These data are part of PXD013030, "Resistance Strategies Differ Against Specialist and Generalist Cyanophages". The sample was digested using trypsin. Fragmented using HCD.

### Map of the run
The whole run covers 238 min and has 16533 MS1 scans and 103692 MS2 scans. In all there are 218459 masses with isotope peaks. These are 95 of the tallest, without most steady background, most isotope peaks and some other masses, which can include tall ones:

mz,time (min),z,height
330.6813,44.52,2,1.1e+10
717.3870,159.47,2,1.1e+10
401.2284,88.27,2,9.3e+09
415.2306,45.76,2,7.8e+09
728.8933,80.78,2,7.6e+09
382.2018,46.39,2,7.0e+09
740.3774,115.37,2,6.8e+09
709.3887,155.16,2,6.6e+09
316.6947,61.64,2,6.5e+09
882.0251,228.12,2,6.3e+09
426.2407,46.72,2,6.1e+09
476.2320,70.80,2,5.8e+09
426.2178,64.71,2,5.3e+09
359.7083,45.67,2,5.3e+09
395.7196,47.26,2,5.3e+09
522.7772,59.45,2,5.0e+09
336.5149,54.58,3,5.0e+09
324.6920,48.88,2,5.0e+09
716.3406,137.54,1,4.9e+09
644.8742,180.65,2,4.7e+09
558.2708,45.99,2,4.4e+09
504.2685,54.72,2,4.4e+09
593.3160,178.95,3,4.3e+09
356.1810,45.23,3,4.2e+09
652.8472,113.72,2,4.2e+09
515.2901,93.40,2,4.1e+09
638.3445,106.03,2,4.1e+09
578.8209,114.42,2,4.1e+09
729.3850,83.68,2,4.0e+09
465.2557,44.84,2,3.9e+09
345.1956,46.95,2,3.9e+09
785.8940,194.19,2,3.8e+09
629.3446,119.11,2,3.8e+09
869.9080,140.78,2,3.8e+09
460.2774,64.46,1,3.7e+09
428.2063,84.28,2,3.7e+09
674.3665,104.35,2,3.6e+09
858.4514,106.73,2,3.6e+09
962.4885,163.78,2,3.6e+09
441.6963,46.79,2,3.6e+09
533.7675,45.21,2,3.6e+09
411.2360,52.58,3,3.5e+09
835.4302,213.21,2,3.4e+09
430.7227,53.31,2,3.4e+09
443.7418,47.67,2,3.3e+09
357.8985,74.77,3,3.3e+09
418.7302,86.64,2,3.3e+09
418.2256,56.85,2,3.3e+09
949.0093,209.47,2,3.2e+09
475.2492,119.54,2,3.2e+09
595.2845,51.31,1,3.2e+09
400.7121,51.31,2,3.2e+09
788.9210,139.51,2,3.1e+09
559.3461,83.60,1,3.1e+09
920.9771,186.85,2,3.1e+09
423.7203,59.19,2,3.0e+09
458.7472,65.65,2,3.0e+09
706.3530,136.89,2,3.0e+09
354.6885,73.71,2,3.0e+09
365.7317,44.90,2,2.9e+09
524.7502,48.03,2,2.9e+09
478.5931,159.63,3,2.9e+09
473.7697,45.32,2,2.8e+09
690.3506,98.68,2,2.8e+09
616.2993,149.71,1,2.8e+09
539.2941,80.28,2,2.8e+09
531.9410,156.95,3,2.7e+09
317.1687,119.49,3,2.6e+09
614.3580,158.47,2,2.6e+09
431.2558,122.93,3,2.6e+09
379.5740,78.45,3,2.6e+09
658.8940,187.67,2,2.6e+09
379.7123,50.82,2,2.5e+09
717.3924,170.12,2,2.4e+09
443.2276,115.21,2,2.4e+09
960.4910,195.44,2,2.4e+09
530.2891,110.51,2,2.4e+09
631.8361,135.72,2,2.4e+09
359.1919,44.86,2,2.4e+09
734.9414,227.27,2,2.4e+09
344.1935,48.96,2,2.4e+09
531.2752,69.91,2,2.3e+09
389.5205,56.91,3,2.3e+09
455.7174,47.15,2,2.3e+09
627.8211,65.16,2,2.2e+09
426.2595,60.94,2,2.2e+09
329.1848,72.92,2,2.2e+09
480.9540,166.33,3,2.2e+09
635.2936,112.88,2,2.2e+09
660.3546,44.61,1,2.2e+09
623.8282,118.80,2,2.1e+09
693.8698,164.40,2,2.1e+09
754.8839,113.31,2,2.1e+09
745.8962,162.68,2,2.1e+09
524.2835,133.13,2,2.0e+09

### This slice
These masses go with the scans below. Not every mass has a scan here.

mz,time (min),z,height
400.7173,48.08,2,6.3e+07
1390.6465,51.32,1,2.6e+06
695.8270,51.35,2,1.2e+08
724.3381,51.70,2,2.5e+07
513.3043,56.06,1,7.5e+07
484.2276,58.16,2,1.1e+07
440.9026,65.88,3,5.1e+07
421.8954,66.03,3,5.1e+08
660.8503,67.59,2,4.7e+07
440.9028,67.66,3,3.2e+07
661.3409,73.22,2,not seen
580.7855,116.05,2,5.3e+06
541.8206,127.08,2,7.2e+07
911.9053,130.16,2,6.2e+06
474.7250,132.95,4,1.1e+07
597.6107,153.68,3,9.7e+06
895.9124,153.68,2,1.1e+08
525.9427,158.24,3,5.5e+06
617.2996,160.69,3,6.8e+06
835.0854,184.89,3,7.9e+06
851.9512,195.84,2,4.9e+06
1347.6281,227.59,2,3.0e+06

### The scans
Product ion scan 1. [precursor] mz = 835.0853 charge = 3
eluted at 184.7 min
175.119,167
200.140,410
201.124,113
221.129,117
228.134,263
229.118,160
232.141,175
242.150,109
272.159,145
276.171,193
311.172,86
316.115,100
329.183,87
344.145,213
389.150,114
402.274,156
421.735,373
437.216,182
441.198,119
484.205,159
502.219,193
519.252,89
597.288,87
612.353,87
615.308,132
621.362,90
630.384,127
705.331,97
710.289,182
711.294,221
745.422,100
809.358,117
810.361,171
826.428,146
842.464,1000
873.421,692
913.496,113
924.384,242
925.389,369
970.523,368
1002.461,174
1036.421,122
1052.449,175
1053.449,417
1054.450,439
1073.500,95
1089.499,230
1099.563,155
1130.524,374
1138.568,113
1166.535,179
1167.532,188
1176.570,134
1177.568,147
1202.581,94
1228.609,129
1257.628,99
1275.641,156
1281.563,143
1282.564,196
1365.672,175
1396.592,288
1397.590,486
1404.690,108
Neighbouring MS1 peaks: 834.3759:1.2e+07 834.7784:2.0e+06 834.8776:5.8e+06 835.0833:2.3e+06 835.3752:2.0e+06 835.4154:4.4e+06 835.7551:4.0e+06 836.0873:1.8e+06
Best hit: NLTYFAHLDTVEEGAPDLDVGVK
Reliability: 0.99
Other contenders: -
Annotated peaks: {"a2": 200.140, "b2": 228.134, "b3-H2O": 311.172, "int EEG": 316.115, "b3": 329.183, "int DLD": 344.145, "y4": 402.274, "y8++": 421.735, "int AHLD": 437.216, "int PDLD": 441.198, "int PDLDVG": 597.288, "y6": 630.384, "y8": 842.464, "y9": 913.496, "y10": 970.523, "y11": 1099.563, "y21++": 1138.568, "b10": 1176.570, "b10 13C": 1177.568, "y12": 1228.609, "b11-H2O": 1257.628, "b11": 1275.641, "b12": 1404.690}

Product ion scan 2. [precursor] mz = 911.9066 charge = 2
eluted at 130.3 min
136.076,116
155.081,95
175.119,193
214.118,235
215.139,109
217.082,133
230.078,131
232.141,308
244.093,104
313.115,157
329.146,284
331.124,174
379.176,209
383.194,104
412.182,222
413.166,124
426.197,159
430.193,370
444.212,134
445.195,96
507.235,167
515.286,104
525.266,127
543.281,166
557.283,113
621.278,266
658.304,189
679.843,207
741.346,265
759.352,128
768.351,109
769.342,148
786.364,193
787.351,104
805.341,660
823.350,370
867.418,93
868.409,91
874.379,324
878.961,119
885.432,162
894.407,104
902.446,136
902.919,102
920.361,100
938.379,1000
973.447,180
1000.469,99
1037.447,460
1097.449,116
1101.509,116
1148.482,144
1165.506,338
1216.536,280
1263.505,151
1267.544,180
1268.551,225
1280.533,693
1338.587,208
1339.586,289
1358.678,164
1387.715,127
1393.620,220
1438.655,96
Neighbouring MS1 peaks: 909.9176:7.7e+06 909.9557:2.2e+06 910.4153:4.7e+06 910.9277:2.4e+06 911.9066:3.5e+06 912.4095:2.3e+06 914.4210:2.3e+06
Best hit: VNDTLDQVDW[+15.9949]NQM[+15.9949]GR
Reliability: 0.90
Other contenders: -
Annotated peaks: {"y1": 175.119, "b2": 214.118, "int TL": 215.139, "int DT": 217.082, "int ND": 230.078, "y2": 232.141, "int DQ": 244.093, "int NDT-H2O": 313.115, "b3": 329.146, "int NDT": 331.124, "y3": 379.176, "b4-H2O": 412.182, "b4-NH3": 413.166, "b4": 430.193, "int NDTL": 444.212, "int DTLD": 445.195, "y4": 507.235, "a5": 515.286, "b5-H2O": 525.266, "b5": 543.281, "y5-CH4SO": 557.283, "y5": 621.278, "b6": 658.304, "y6-CH4SO": 759.352, "b7-H2O": 768.351, "b7-NH3": 769.342, "b7": 786.364, "y6": 823.350, "b8-H2O": 867.418, "b8-NH3": 868.409, "y7-CH4SO": 874.379, "b8": 885.432, "y7-H2O": 920.361, "y7": 938.379, "y8-CH4SO": 973.447, "y8": 1037.447, "y9-CH4SO": 1101.509, "y9-NH3": 1148.482, "y9": 1165.506, "y10-CH4SO": 1216.536, "y10-NH3": 1263.505, "y10": 1280.533, "y11": 1393.620}

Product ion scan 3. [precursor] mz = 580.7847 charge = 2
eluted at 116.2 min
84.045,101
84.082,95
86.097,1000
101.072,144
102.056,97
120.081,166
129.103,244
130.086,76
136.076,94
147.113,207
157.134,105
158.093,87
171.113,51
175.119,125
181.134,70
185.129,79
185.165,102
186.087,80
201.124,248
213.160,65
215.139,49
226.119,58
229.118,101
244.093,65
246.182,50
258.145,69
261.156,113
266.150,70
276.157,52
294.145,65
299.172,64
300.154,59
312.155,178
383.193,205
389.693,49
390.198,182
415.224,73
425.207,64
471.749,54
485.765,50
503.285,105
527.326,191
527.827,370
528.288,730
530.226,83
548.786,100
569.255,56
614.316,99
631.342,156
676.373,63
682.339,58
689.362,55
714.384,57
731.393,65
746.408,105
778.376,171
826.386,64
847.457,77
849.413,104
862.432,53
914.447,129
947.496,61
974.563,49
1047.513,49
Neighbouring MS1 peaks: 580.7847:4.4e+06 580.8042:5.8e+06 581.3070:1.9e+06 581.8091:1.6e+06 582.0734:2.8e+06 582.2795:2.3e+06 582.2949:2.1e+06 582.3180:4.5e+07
Best hit: [-17.0265]-QSLAM[+15.9949]QLNEK
Reliability: 0.99
Other contenders: -
Annotated peaks: {"a1": 84.045, "imm(K-NH3)": 84.082, "imm(L/I)": 86.097, "imm(Q)": 101.072, "imm(E)": 102.056, "y1-H2O": 129.103, "y1-NH3": 130.086, "y1": 147.113, "y2-H2O": 258.145, "y2": 276.157, "b3-H2O": 294.145, "b3": 312.155, "b4": 383.193, "y6++": 389.693, "y3": 390.198, "y7++": 425.207, "y4": 503.285, "b5": 530.226, "prec-CH4SO++": 548.786, "y5-NH3": 614.316, "y5": 631.342, "y6": 778.376, "y7": 849.413}

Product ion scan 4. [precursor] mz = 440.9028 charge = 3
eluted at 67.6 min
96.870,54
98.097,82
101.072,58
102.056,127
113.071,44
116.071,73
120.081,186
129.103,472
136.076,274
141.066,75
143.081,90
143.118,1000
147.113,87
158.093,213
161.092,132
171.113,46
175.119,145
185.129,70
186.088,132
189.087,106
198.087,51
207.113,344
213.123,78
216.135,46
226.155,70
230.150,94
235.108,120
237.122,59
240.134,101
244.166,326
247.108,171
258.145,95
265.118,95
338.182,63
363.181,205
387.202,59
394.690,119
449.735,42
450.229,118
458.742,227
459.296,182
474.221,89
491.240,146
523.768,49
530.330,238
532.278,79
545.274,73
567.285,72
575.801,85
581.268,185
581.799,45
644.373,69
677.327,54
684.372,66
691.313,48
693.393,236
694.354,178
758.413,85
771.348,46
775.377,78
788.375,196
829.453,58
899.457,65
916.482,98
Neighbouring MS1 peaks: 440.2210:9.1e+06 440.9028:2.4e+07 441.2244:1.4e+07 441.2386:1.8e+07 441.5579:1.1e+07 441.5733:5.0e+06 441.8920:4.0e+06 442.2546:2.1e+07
Best hit: [+57.0215]-ISFSANNASKPK
Reliability: 0.85
Other contenders: -
Annotated peaks: {"imm(F)": 120.081, "y1-H2O": 129.103, "a1": 143.118, "y1": 147.113, "int AN-CO": 158.093, "b1": 171.113, "int AN": 186.088, "int SF-CO": 207.113, "int SK": 216.135, "y2-H2O": 226.155, "y4++": 230.150, "int SF": 235.108, "b2-H2O": 240.134, "y2": 244.166, "b2": 258.145, "b3-H2O": 387.202, "y9-H2O++": 449.735, "y9-NH3++": 450.229, "y9++": 458.742, "y4": 459.296, "y10-NH3++": 523.768, "y5": 530.330, "y10++": 532.278, "b5-H2O": 545.274, "y11-NH3++": 567.285, "y11++": 575.801, "y6": 644.373, "b6": 677.327, "y7": 758.413, "y8": 829.453, "y9-NH3": 899.457, "y9": 916.482}

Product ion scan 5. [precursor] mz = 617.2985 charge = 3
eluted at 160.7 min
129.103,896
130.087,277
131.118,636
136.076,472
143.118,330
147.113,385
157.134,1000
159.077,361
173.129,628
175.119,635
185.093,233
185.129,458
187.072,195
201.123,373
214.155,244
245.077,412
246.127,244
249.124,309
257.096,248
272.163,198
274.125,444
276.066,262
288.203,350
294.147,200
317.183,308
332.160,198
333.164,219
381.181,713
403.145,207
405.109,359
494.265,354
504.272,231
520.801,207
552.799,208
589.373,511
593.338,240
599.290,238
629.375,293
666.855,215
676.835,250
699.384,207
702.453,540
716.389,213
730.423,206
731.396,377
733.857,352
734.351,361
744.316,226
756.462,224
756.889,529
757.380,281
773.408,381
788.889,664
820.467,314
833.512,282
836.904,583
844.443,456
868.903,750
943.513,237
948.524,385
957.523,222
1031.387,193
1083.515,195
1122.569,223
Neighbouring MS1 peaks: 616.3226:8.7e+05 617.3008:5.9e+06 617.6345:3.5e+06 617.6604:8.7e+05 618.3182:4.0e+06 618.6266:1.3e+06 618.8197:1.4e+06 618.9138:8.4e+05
Best hit: IC[+57.0215]DELDFHNIVISM[+15.9949]K
Reliability: 0.99
Other contenders: -
Annotated peaks: {"y1-H2O": 129.103, "y1-NH3": 130.087, "y1": 147.113, "a2": 246.127, "b2": 274.125, "y2": 294.147, "y3-CH4SO": 317.183, "y3": 381.181, "int C[+57.0215]DE": 405.109, "y4": 494.265, "y9-CH4SO++": 520.801, "y9++": 552.799, "y5": 593.338, "y11++": 666.855, "y7-CH4SO": 756.462, "y13-CH4SO++": 756.889, "y13++": 788.889, "y7": 820.467, "y14-CH4SO++": 836.904, "y14++": 868.903, "y8": 957.523}

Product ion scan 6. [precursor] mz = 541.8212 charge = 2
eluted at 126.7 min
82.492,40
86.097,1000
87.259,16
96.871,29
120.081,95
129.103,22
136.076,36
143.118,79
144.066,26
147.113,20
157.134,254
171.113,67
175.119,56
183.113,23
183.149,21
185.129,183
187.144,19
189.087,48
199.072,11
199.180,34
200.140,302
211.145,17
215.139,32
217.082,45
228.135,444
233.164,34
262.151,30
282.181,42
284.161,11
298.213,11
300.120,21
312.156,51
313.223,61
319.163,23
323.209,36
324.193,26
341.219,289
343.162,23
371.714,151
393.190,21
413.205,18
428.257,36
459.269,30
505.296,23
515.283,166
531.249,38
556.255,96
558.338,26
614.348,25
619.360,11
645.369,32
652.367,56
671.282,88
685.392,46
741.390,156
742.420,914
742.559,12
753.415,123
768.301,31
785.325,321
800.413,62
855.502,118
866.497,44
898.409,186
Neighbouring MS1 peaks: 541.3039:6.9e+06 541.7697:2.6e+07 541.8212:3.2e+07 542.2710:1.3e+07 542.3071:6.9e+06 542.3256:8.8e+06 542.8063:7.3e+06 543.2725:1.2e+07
Best hit: NLLPSVGVQR
Reliability: 0.99
Other contenders: -
Annotated peaks: {"imm(L/I)": 86.097, "y1": 175.119, "int LP-CO": 183.149, "a2": 200.140, "int LP": 211.145, "b2": 228.135, "int PSV": 284.161, "a3": 313.223, "b3-H2O": 323.209, "b3-NH3": 324.193, "b3": 341.219, "y7++": 371.714, "y8++": 428.257, "y4": 459.269, "y5": 558.338, "y6": 645.369, "y7": 742.420, "y8": 855.502}
Apparently also in the isolation window: ALINDYMSR (2+), giving b2 185.129, y2 262.151, b3 298.213, y3 393.190, y4 556.255, y5 671.282, y6 785.325, y7 898.409

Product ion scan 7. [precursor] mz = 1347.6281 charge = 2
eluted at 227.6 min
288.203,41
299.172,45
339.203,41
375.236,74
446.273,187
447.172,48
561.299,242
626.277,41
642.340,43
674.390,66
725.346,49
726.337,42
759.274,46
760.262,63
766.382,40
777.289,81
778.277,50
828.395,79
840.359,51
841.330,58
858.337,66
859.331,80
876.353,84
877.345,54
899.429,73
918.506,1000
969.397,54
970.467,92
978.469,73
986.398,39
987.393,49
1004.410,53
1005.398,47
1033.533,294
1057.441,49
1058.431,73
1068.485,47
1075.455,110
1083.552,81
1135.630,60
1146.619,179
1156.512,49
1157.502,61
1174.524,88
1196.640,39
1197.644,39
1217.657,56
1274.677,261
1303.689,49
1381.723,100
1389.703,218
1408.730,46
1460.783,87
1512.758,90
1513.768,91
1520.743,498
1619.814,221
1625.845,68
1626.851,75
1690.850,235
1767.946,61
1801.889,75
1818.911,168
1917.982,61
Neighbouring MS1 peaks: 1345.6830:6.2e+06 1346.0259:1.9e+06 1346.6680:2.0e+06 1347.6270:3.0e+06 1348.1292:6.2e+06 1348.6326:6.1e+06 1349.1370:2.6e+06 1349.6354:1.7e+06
Best hit: TSEETNDVQAVMDGALDPFIDASLR
Reliability: 0.99
Other contenders: -
Annotated peaks: {"y2": 288.203, "int VQA": 299.172, "y3": 375.236, "y4": 446.273, "b4": 447.172, "y5": 561.299, "y6": 674.390, "b7-H2O": 759.274, "b7-NH3": 760.262, "b7": 777.289, "b8-NH3": 859.331, "b8": 876.353, "y8": 918.506, "b9-NH3": 987.393, "b9": 1004.410, "y9": 1033.533, "b10-H2O": 1057.441, "b10-NH3": 1058.431, "b10": 1075.455, "y10": 1146.619, "b11-H2O": 1156.512, "b11-NH3": 1157.502, "b11": 1174.524, "y11": 1217.657, "y12": 1274.677, "y13": 1389.703, "y14": 1520.743, "y15": 1619.814, "y16": 1690.850, "y17-NH3": 1801.889, "y17": 1818.911, "y18": 1917.982}

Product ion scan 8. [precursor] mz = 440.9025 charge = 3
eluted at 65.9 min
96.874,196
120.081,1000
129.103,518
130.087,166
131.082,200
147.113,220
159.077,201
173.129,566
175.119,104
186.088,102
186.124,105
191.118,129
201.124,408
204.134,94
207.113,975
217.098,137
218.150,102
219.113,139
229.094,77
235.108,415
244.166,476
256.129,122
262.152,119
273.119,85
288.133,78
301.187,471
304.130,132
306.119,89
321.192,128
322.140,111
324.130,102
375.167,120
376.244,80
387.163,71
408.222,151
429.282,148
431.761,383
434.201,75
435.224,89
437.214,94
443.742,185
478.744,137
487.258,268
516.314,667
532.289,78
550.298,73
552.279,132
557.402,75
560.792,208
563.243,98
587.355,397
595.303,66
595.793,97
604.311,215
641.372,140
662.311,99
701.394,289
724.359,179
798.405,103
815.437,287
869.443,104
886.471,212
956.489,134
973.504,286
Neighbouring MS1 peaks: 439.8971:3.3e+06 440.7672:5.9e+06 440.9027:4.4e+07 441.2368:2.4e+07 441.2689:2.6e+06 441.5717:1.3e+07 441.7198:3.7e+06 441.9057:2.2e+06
Best hit: ISFSANNASK[+57.0215]PK
Reliability: 0.75
Other contenders: -
Annotated peaks: {"imm(F)": 120.081, "y1-H2O": 129.103, "y1-NH3": 130.087, "int SA-CO": 131.082, "y1": 147.113, "int SA": 159.077, "a2": 173.129, "int AN": 186.088, "b2": 201.124, "int SF-CO": 207.113, "int SF-H2O": 217.098, "int NN": 229.094, "int SF": 235.108, "y2": 244.166, "int SAN": 273.119, "int SFS-H2O": 304.130, "int SFS": 322.140, "int SANN": 387.163, "y7++": 408.222, "y3": 429.282, "b4": 435.224, "y8++": 443.742, "y9-NH3++": 478.744, "y9++": 487.258, "y4": 516.314, "y10-NH3++": 552.279, "y10++": 560.792, "y5": 587.355, "y11-H2O++": 595.303, "y11-NH3++": 595.793, "y11++": 604.311, "y6": 701.394, "y7-NH3": 798.405, "y7": 815.437, "y8-NH3": 869.443, "y8": 886.471, "y9-NH3": 956.489, "y9": 973.504}

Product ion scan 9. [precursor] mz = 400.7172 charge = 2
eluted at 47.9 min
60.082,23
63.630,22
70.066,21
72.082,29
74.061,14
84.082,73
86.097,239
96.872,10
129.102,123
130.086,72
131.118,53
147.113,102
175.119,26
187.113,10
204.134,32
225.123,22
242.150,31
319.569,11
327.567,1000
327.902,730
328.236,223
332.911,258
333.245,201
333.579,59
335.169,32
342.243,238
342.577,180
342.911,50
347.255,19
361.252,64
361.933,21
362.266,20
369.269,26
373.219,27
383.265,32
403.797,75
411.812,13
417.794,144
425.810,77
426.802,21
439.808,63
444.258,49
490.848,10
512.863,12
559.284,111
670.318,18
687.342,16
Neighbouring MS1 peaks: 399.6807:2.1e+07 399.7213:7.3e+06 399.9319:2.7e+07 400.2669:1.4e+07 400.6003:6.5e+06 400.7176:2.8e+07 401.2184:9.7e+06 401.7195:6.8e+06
Best hit: LQDAPTR
Reliability: 0.85
Other contenders: -
Annotated peaks: {"imm(P)": 70.066, "imm(T)": 74.061, "imm(L/I)": 86.097, "y1": 175.119, "b2-NH3": 225.123, "b2": 242.150, "y6-H2O++": 335.169, "y3": 373.219, "y4": 444.258, "y5": 559.284, "y6-NH3": 670.318, "y6": 687.342}

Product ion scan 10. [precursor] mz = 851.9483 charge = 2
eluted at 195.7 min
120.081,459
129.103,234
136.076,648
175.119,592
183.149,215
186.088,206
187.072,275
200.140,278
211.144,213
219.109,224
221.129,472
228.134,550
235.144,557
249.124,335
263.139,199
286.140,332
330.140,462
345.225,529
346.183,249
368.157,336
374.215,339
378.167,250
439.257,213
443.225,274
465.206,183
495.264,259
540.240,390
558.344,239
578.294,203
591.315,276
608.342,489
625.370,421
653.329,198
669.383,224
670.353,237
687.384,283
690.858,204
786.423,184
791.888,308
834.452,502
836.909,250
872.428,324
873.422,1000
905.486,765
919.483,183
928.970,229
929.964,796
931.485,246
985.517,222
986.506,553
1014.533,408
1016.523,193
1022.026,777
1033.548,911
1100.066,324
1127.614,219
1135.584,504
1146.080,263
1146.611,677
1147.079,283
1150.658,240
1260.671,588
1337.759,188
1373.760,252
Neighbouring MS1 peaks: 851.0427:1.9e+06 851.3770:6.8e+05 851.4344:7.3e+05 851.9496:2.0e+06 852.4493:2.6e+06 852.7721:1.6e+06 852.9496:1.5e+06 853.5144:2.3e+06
Best hit: SGGQLNLQAFEALAQR
Reliability: 0.99
Other contenders: -
Annotated peaks: {"imm(F)": 120.081, "y1": 175.119, "b4": 330.140, "y3": 374.215, "b5": 443.225, "b6-NH3": 540.240, "y5": 558.344, "b7-NH3": 653.329, "b7": 670.353, "y6": 687.384, "y7": 834.452, "y8": 905.486, "b10": 1016.523, "y9": 1033.548, "y10": 1146.611, "y11": 1260.671, "y12": 1373.760}

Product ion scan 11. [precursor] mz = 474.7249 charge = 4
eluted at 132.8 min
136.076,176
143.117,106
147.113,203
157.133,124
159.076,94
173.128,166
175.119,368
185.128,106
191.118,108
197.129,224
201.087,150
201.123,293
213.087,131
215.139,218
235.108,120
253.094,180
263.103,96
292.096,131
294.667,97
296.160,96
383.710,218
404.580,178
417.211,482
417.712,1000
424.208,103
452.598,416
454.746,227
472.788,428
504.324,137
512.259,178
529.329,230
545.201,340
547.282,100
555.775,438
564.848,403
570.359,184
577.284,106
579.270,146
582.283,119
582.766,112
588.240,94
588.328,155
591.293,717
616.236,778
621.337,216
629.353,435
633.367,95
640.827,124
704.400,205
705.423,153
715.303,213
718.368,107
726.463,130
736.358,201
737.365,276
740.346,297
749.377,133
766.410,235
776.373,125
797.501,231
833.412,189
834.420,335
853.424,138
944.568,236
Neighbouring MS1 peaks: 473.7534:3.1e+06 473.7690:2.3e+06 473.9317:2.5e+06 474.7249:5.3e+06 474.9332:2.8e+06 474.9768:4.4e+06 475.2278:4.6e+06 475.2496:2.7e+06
Best hit: HDYEAVASDAAHGLFHR
Reliability: 0.99
Other contenders: -
Annotated peaks: {"imm(Y)": 136.076, "y1": 175.119, "b2": 253.094, "y6++": 383.710, "y8++": 454.746, "y9++": 512.259, "b4": 545.201, "y10++": 555.775, "y11-H2O++": 582.283, "a5": 588.240, "y11++": 591.293, "b5": 616.236, "y5": 629.353, "y12++": 640.827, "b6": 715.303, "y6-NH3": 749.377, "y6": 766.410}

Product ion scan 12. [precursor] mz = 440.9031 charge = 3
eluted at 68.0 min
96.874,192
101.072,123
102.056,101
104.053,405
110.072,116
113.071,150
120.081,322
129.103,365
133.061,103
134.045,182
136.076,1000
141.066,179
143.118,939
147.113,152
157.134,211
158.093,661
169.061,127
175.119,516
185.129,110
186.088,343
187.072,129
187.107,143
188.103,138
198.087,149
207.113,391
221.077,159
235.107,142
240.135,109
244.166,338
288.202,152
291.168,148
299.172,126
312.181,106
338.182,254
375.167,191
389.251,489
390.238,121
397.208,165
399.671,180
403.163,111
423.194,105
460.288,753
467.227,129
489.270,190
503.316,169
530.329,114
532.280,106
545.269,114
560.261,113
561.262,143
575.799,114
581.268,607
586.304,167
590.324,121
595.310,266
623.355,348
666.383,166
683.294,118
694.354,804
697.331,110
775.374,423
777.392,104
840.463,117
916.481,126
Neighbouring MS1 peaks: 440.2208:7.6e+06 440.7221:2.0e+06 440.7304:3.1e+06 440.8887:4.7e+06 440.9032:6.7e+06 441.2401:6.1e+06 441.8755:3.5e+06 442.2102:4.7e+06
Same precursor as scan 4 and at about the same time. Recurring here: that scan's y1, y2, y5, y9, y10++ and y11++.
Best hit: [+57.0215]-ISFSANNASKPK
Reliability: 0.70
Other contenders: -
Annotated peaks: {"imm(F)": 120.081, "y1-H2O": 129.103, "a1": 143.118, "y1": 147.113, "b2-H2O": 240.135, "y2": 244.166, "y5": 530.329, "y10++": 532.280, "b5-H2O": 545.269, "y11++": 575.799, "y9": 916.481}

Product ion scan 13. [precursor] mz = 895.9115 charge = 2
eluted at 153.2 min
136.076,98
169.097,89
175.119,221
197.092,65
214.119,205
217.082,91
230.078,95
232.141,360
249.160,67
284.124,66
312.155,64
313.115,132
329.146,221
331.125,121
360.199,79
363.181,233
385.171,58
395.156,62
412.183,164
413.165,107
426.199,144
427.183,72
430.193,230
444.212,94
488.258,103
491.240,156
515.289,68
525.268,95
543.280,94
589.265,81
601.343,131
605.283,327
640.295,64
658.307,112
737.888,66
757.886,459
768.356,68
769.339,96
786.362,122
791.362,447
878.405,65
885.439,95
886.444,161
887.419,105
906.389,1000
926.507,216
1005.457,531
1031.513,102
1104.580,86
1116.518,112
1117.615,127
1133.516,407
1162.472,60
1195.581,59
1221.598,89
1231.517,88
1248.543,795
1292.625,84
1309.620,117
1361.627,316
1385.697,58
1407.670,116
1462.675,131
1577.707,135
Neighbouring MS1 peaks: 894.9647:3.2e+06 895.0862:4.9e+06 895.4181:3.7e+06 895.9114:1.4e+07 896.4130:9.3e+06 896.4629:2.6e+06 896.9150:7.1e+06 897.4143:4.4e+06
Compared with scan 2, this peptide measures about 31.99 Da lighter. Shared peaks include that scan's b3, b4, b5, b6, b7, b8, y1 and y2. Moved by the same mass: scan 2's y6 to 791.362, y7 to 906.389, y8 to 1005.457, y9 to 1133.516, y10 to 1248.543.
Best hit: VNDTLDQVDWNQMGR
Reliability: 0.99
Other contenders: -
Annotated peaks: {"y1": 175.119, "b2-NH3": 197.092, "b2": 214.119, "int DT": 217.082, "int ND": 230.078, "y2": 232.141, "int NDT-H2O": 313.115, "b3": 329.146, "int NDT": 331.125, "y3": 363.181, "b4-H2O": 412.183, "b4-NH3": 413.165, "b4": 430.193, "int NDTL": 444.212, "y4": 491.240, "b5-H2O": 525.268, "b5": 543.280, "y5": 605.283, "b6-H2O": 640.295, "b6": 658.307, "b7-H2O": 768.356, "b7-NH3": 769.339, "b7": 786.362, "y6": 791.362, "b8": 885.439, "y7": 906.389, "y8": 1005.457, "y9": 1133.516, "y10-NH3": 1231.517, "y10": 1248.543, "y11": 1361.627, "y12": 1462.675, "y13": 1577.707}
Apparently also in the isolation window: QTSPTNQDSSDLVNYDESVLQQGR (3+), giving y3 360.199, y4 488.258, y5 601.343, y9 1031.513

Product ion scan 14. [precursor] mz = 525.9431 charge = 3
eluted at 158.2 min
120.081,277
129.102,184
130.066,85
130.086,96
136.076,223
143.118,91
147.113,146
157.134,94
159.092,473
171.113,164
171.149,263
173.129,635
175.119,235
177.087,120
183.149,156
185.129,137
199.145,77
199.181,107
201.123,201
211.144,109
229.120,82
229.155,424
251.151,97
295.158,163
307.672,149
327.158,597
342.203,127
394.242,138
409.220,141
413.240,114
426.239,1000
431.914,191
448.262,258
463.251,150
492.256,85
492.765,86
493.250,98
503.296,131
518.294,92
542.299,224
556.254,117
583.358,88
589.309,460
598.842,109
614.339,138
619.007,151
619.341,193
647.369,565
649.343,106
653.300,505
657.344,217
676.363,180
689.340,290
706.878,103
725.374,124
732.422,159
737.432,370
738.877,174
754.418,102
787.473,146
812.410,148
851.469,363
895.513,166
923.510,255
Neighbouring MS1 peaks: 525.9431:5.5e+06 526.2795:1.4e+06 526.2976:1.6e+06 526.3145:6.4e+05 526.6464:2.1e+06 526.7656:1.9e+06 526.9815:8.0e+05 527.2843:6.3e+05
Best hit: VVDRLPGWPM[+15.9949]FSR
Reliability: 0.99
Other contenders: -
Annotated peaks: {"imm(F)": 120.081, "imm(W)": 159.092, "a2": 171.149, "y1": 175.119, "b2": 199.145, "y5-CH4SO++": 295.158, "y5++": 327.158, "y3": 409.220, "y4-CH4SO": 492.256, "y4": 556.254, "b5": 583.358, "y5-CH4SO": 589.309, "y11-CH4SO++": 657.344, "y11++": 689.340, "y12-CH4SO++": 706.878, "b7": 737.432, "y12++": 738.877, "a8": 895.513, "b8": 923.510}

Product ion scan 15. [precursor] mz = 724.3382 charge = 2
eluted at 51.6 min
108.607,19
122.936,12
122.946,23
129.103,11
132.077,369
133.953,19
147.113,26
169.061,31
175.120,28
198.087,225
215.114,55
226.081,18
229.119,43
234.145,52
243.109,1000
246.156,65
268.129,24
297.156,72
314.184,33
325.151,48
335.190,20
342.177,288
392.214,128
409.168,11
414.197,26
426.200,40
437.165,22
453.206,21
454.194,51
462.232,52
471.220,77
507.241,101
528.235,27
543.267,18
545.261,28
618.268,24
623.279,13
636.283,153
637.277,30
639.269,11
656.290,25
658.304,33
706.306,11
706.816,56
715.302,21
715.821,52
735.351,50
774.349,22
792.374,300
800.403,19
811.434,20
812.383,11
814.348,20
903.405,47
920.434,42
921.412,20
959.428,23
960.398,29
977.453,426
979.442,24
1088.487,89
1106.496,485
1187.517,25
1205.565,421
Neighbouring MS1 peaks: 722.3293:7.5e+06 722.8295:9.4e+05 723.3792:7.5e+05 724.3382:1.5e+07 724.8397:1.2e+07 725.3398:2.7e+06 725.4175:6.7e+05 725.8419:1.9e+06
Best hit: [+57.0215]-GQVEGQGVEDGTSK
Reliability: 0.35
Other contenders: -
Annotated peaks: {"y1-H2O": 129.103, "y1": 147.113, "a2": 215.114, "b2-NH3": 226.081, "int VE": 229.119, "y2": 234.145, "b2": 243.109, "a3": 314.184, "b3-NH3": 325.151, "y3": 335.190, "b3": 342.177, "y4": 392.214, "int QVEG": 414.197, "b4-H2O": 453.206, "b4-NH3": 454.194, "b4": 471.220, "y5": 507.241, "b5": 528.235, "y6-H2O": 618.268, "y6": 636.283, "b6-NH3": 639.269, "y13-H2O++": 658.304, "prec-NH3++": 715.821, "y7": 735.351, "y8": 792.374, "b8": 812.383, "y9-NH3": 903.405, "y9": 920.434, "y10": 977.453, "y11-H2O": 1088.487, "y11": 1106.496, "y12": 1205.565}

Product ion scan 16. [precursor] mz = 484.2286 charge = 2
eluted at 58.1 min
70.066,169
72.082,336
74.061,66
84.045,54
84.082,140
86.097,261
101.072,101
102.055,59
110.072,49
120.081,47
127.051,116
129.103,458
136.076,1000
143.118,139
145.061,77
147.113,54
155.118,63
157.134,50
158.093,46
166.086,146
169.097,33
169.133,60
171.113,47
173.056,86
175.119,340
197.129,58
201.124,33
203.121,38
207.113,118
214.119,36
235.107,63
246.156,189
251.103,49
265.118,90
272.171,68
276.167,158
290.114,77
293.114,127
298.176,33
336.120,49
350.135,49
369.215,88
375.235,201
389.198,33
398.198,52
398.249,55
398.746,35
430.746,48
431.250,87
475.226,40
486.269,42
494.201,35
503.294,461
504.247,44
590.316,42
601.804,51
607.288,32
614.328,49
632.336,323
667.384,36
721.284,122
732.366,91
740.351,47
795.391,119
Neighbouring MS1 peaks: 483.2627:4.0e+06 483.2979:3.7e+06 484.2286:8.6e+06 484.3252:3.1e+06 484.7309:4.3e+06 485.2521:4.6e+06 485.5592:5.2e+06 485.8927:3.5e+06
Best hit: GDYEQVTR
Reliability: 0.99
Other contenders: -
Annotated peaks: {"imm(V)": 72.082, "imm(T)": 74.061, "imm(E-H2O)": 84.045, "imm(Q)": 101.072, "imm(E)": 102.055, "imm(Y)": 136.076, "a2": 145.061, "y1-NH3": 158.093, "b2": 173.056, "y1": 175.119, "int VT": 201.124, "int YE-CO": 265.118, "y2": 276.167, "int YE": 293.114, "b3": 336.120, "y3": 375.235, "y6-H2O++": 389.198, "prec-H2O++": 475.226, "y4-NH3": 486.269, "y4": 503.294, "y5-H2O": 614.328, "y5": 632.336}

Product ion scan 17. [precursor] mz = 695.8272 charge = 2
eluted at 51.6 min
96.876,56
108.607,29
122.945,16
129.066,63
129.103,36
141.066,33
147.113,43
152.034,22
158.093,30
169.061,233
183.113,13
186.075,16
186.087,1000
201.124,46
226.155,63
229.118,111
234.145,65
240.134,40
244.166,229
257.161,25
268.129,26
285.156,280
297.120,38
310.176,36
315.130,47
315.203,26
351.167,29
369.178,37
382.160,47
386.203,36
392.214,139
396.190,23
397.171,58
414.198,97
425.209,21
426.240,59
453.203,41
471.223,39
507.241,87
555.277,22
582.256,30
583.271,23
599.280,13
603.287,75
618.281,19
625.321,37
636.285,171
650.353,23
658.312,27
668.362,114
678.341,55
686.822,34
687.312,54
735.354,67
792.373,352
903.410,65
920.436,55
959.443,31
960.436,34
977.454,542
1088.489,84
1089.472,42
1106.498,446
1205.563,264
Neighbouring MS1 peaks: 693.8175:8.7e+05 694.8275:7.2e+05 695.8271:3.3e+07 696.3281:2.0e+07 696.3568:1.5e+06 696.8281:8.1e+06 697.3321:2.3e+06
Best hit: GQVEGQGVEDGTSK
Reliability: 0.99
Other contenders: -
Annotated peaks: {"y1-H2O": 129.103, "y1": 147.113, "a2": 158.093, "b2-NH3": 169.061, "b2": 186.087, "int VE-CO": 201.124, "int VE": 229.118, "y2": 234.145, "a3": 257.161, "b3-NH3": 268.129, "b3": 285.156, "int EGQ-H2O": 297.120, "int EGQ": 315.130, "a4": 386.203, "y4": 392.214, "b4-H2O": 396.190, "b4-NH3": 397.171, "b4": 414.198, "b5": 471.223, "y5": 507.241, "b6-NH3": 582.256, "b6": 599.280, "y12++": 603.287, "y6": 636.285, "y13-H2O++": 658.312, "prec-H2O++": 686.822, "prec-NH3++": 687.312, "y7": 735.354, "y8": 792.373, "y9-NH3": 903.410, "y9": 920.436, "y10-H2O": 959.443, "y10-NH3": 960.436, "y10": 977.454, "y11-H2O": 1088.489, "y11-NH3": 1089.472, "y11": 1106.498, "y12": 1205.563}

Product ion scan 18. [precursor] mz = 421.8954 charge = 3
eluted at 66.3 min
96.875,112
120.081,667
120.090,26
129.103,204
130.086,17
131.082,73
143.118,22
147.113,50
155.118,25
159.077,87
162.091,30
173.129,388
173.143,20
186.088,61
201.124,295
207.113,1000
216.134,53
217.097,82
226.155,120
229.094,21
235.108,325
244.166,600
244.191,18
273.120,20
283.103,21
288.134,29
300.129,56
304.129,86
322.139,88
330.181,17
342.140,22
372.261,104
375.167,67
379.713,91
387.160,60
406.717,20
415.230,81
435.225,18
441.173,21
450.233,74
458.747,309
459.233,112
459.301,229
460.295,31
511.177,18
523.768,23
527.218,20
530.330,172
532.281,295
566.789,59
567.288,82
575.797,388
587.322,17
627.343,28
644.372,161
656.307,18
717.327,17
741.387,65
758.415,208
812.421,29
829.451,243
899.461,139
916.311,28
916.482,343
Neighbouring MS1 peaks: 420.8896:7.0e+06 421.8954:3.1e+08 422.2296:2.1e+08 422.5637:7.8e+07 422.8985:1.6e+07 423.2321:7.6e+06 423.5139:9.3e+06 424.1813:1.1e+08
Against scan 4, this peptide measures about 57.02 Da lighter. The peaks in common include that scan's y5, y6, y7, y8, y9, y9++, y10++ and y11++. Shifted by that mass: scan 4's b2 to 201.124.
Best hit: ISFSANNASKPK
Reliability: 0.99
Other contenders: -
Annotated peaks: {"imm(F)": 120.081, "y1-H2O": 129.103, "y1-NH3": 130.086, "int SA-CO": 131.082, "y1": 147.113, "int SA": 159.077, "a2": 173.129, "int AN": 186.088, "b2": 201.124, "int SF-CO": 207.113, "int SK": 216.134, "int SF-H2O": 217.097, "y2-H2O": 226.155, "int NN": 229.094, "int SF": 235.108, "y2": 244.166, "int SAN": 273.120, "int ANN": 300.129, "int SFS-H2O": 304.129, "int SFS": 322.139, "b3-H2O": 330.181, "y3": 372.261, "y7++": 379.713, "int SANN": 387.160, "y8-NH3++": 406.717, "y8++": 415.230, "b4": 435.225, "y9-NH3++": 450.233, "y9++": 458.747, "y10-NH3++": 523.768, "y5": 530.330, "y10++": 532.281, "y11-H2O++": 566.789, "y11-NH3++": 567.288, "y11++": 575.797, "y6-NH3": 627.343, "y6": 644.372, "b7-NH3": 717.327, "y7-NH3": 741.387, "y7": 758.415, "y8-NH3": 812.421, "y8": 829.451, "y9-NH3": 899.461, "y9": 916.482}

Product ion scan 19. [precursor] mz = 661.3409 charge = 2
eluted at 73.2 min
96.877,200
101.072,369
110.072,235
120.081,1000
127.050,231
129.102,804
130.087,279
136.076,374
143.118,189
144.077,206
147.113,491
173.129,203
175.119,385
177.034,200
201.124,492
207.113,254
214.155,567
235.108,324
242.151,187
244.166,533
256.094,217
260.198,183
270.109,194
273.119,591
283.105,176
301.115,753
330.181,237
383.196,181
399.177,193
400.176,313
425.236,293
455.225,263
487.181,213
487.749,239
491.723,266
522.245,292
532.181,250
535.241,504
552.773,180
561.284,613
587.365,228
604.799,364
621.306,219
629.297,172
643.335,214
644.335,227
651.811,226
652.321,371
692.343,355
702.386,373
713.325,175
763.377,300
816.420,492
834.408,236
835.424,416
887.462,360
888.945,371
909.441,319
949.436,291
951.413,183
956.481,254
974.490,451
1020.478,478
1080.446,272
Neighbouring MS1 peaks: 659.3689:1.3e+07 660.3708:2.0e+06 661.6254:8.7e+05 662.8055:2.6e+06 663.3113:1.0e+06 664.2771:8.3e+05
Against scan 18, this peptide measures about 58.00 Da heavier. Shared peaks include that scan's b2, y1 and y2. Moved by the same mass, divided by the ion's charge: that scan's y6 to 702.386, y7 to 816.420, y8 to 887.462, y9 to 974.490, y9++ to 487.749.
Best hit: ISFSANNASK[+58.0055]PK
Reliability: 0.70
Other contenders: -
Annotated peaks: {"imm(F)": 120.081, "y1-H2O": 129.102, "y1-NH3": 130.087, "y1": 147.113, "a2": 173.129, "b2": 201.124, "y2": 244.166, "int SAN": 273.119, "b3-H2O": 330.181, "y9++": 487.749, "y10-NH3++": 552.773, "y10++": 561.284, "y11++": 604.799, "y6": 702.386, "y7": 816.420, "y8": 887.462, "y9-H2O": 956.481, "y9": 974.490}

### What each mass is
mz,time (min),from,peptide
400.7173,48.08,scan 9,LQDAPTR
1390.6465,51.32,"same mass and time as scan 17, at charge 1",GQVEGQGVEDGTSK
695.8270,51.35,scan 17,GQVEGQGVEDGTSK
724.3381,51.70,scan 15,[+57.0215]-GQVEGQGVEDGTSK (only a guess)
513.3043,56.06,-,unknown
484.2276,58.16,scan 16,GDYEQVTR
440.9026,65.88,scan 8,ISFSANNASK[+57.0215]PK (uncertain)
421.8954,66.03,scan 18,ISFSANNASKPK
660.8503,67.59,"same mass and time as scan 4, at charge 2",[+57.0215]-ISFSANNASKPK
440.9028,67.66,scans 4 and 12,[+57.0215]-ISFSANNASKPK
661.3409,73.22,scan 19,ISFSANNASK[+58.0055]PK (uncertain)
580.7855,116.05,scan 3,[-17.0265]-QSLAM[+15.9949]QLNEK
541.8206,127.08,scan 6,NLLPSVGVQR
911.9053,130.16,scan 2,VNDTLDQVDW[+15.9949]NQM[+15.9949]GR
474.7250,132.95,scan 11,HDYEAVASDAAHGLFHR
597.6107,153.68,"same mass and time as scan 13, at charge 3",VNDTLDQVDWNQMGR
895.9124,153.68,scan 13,VNDTLDQVDWNQMGR
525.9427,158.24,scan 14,VVDRLPGWPM[+15.9949]FSR
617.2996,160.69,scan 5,IC[+57.0215]DELDFHNIVISM[+15.9949]K
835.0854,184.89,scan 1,NLTYFAHLDTVEEGAPDLDVGVK
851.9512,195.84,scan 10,SGGQLNLQAFEALAQR
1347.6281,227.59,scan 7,TSEETNDVQAVMDGALDPFIDASLR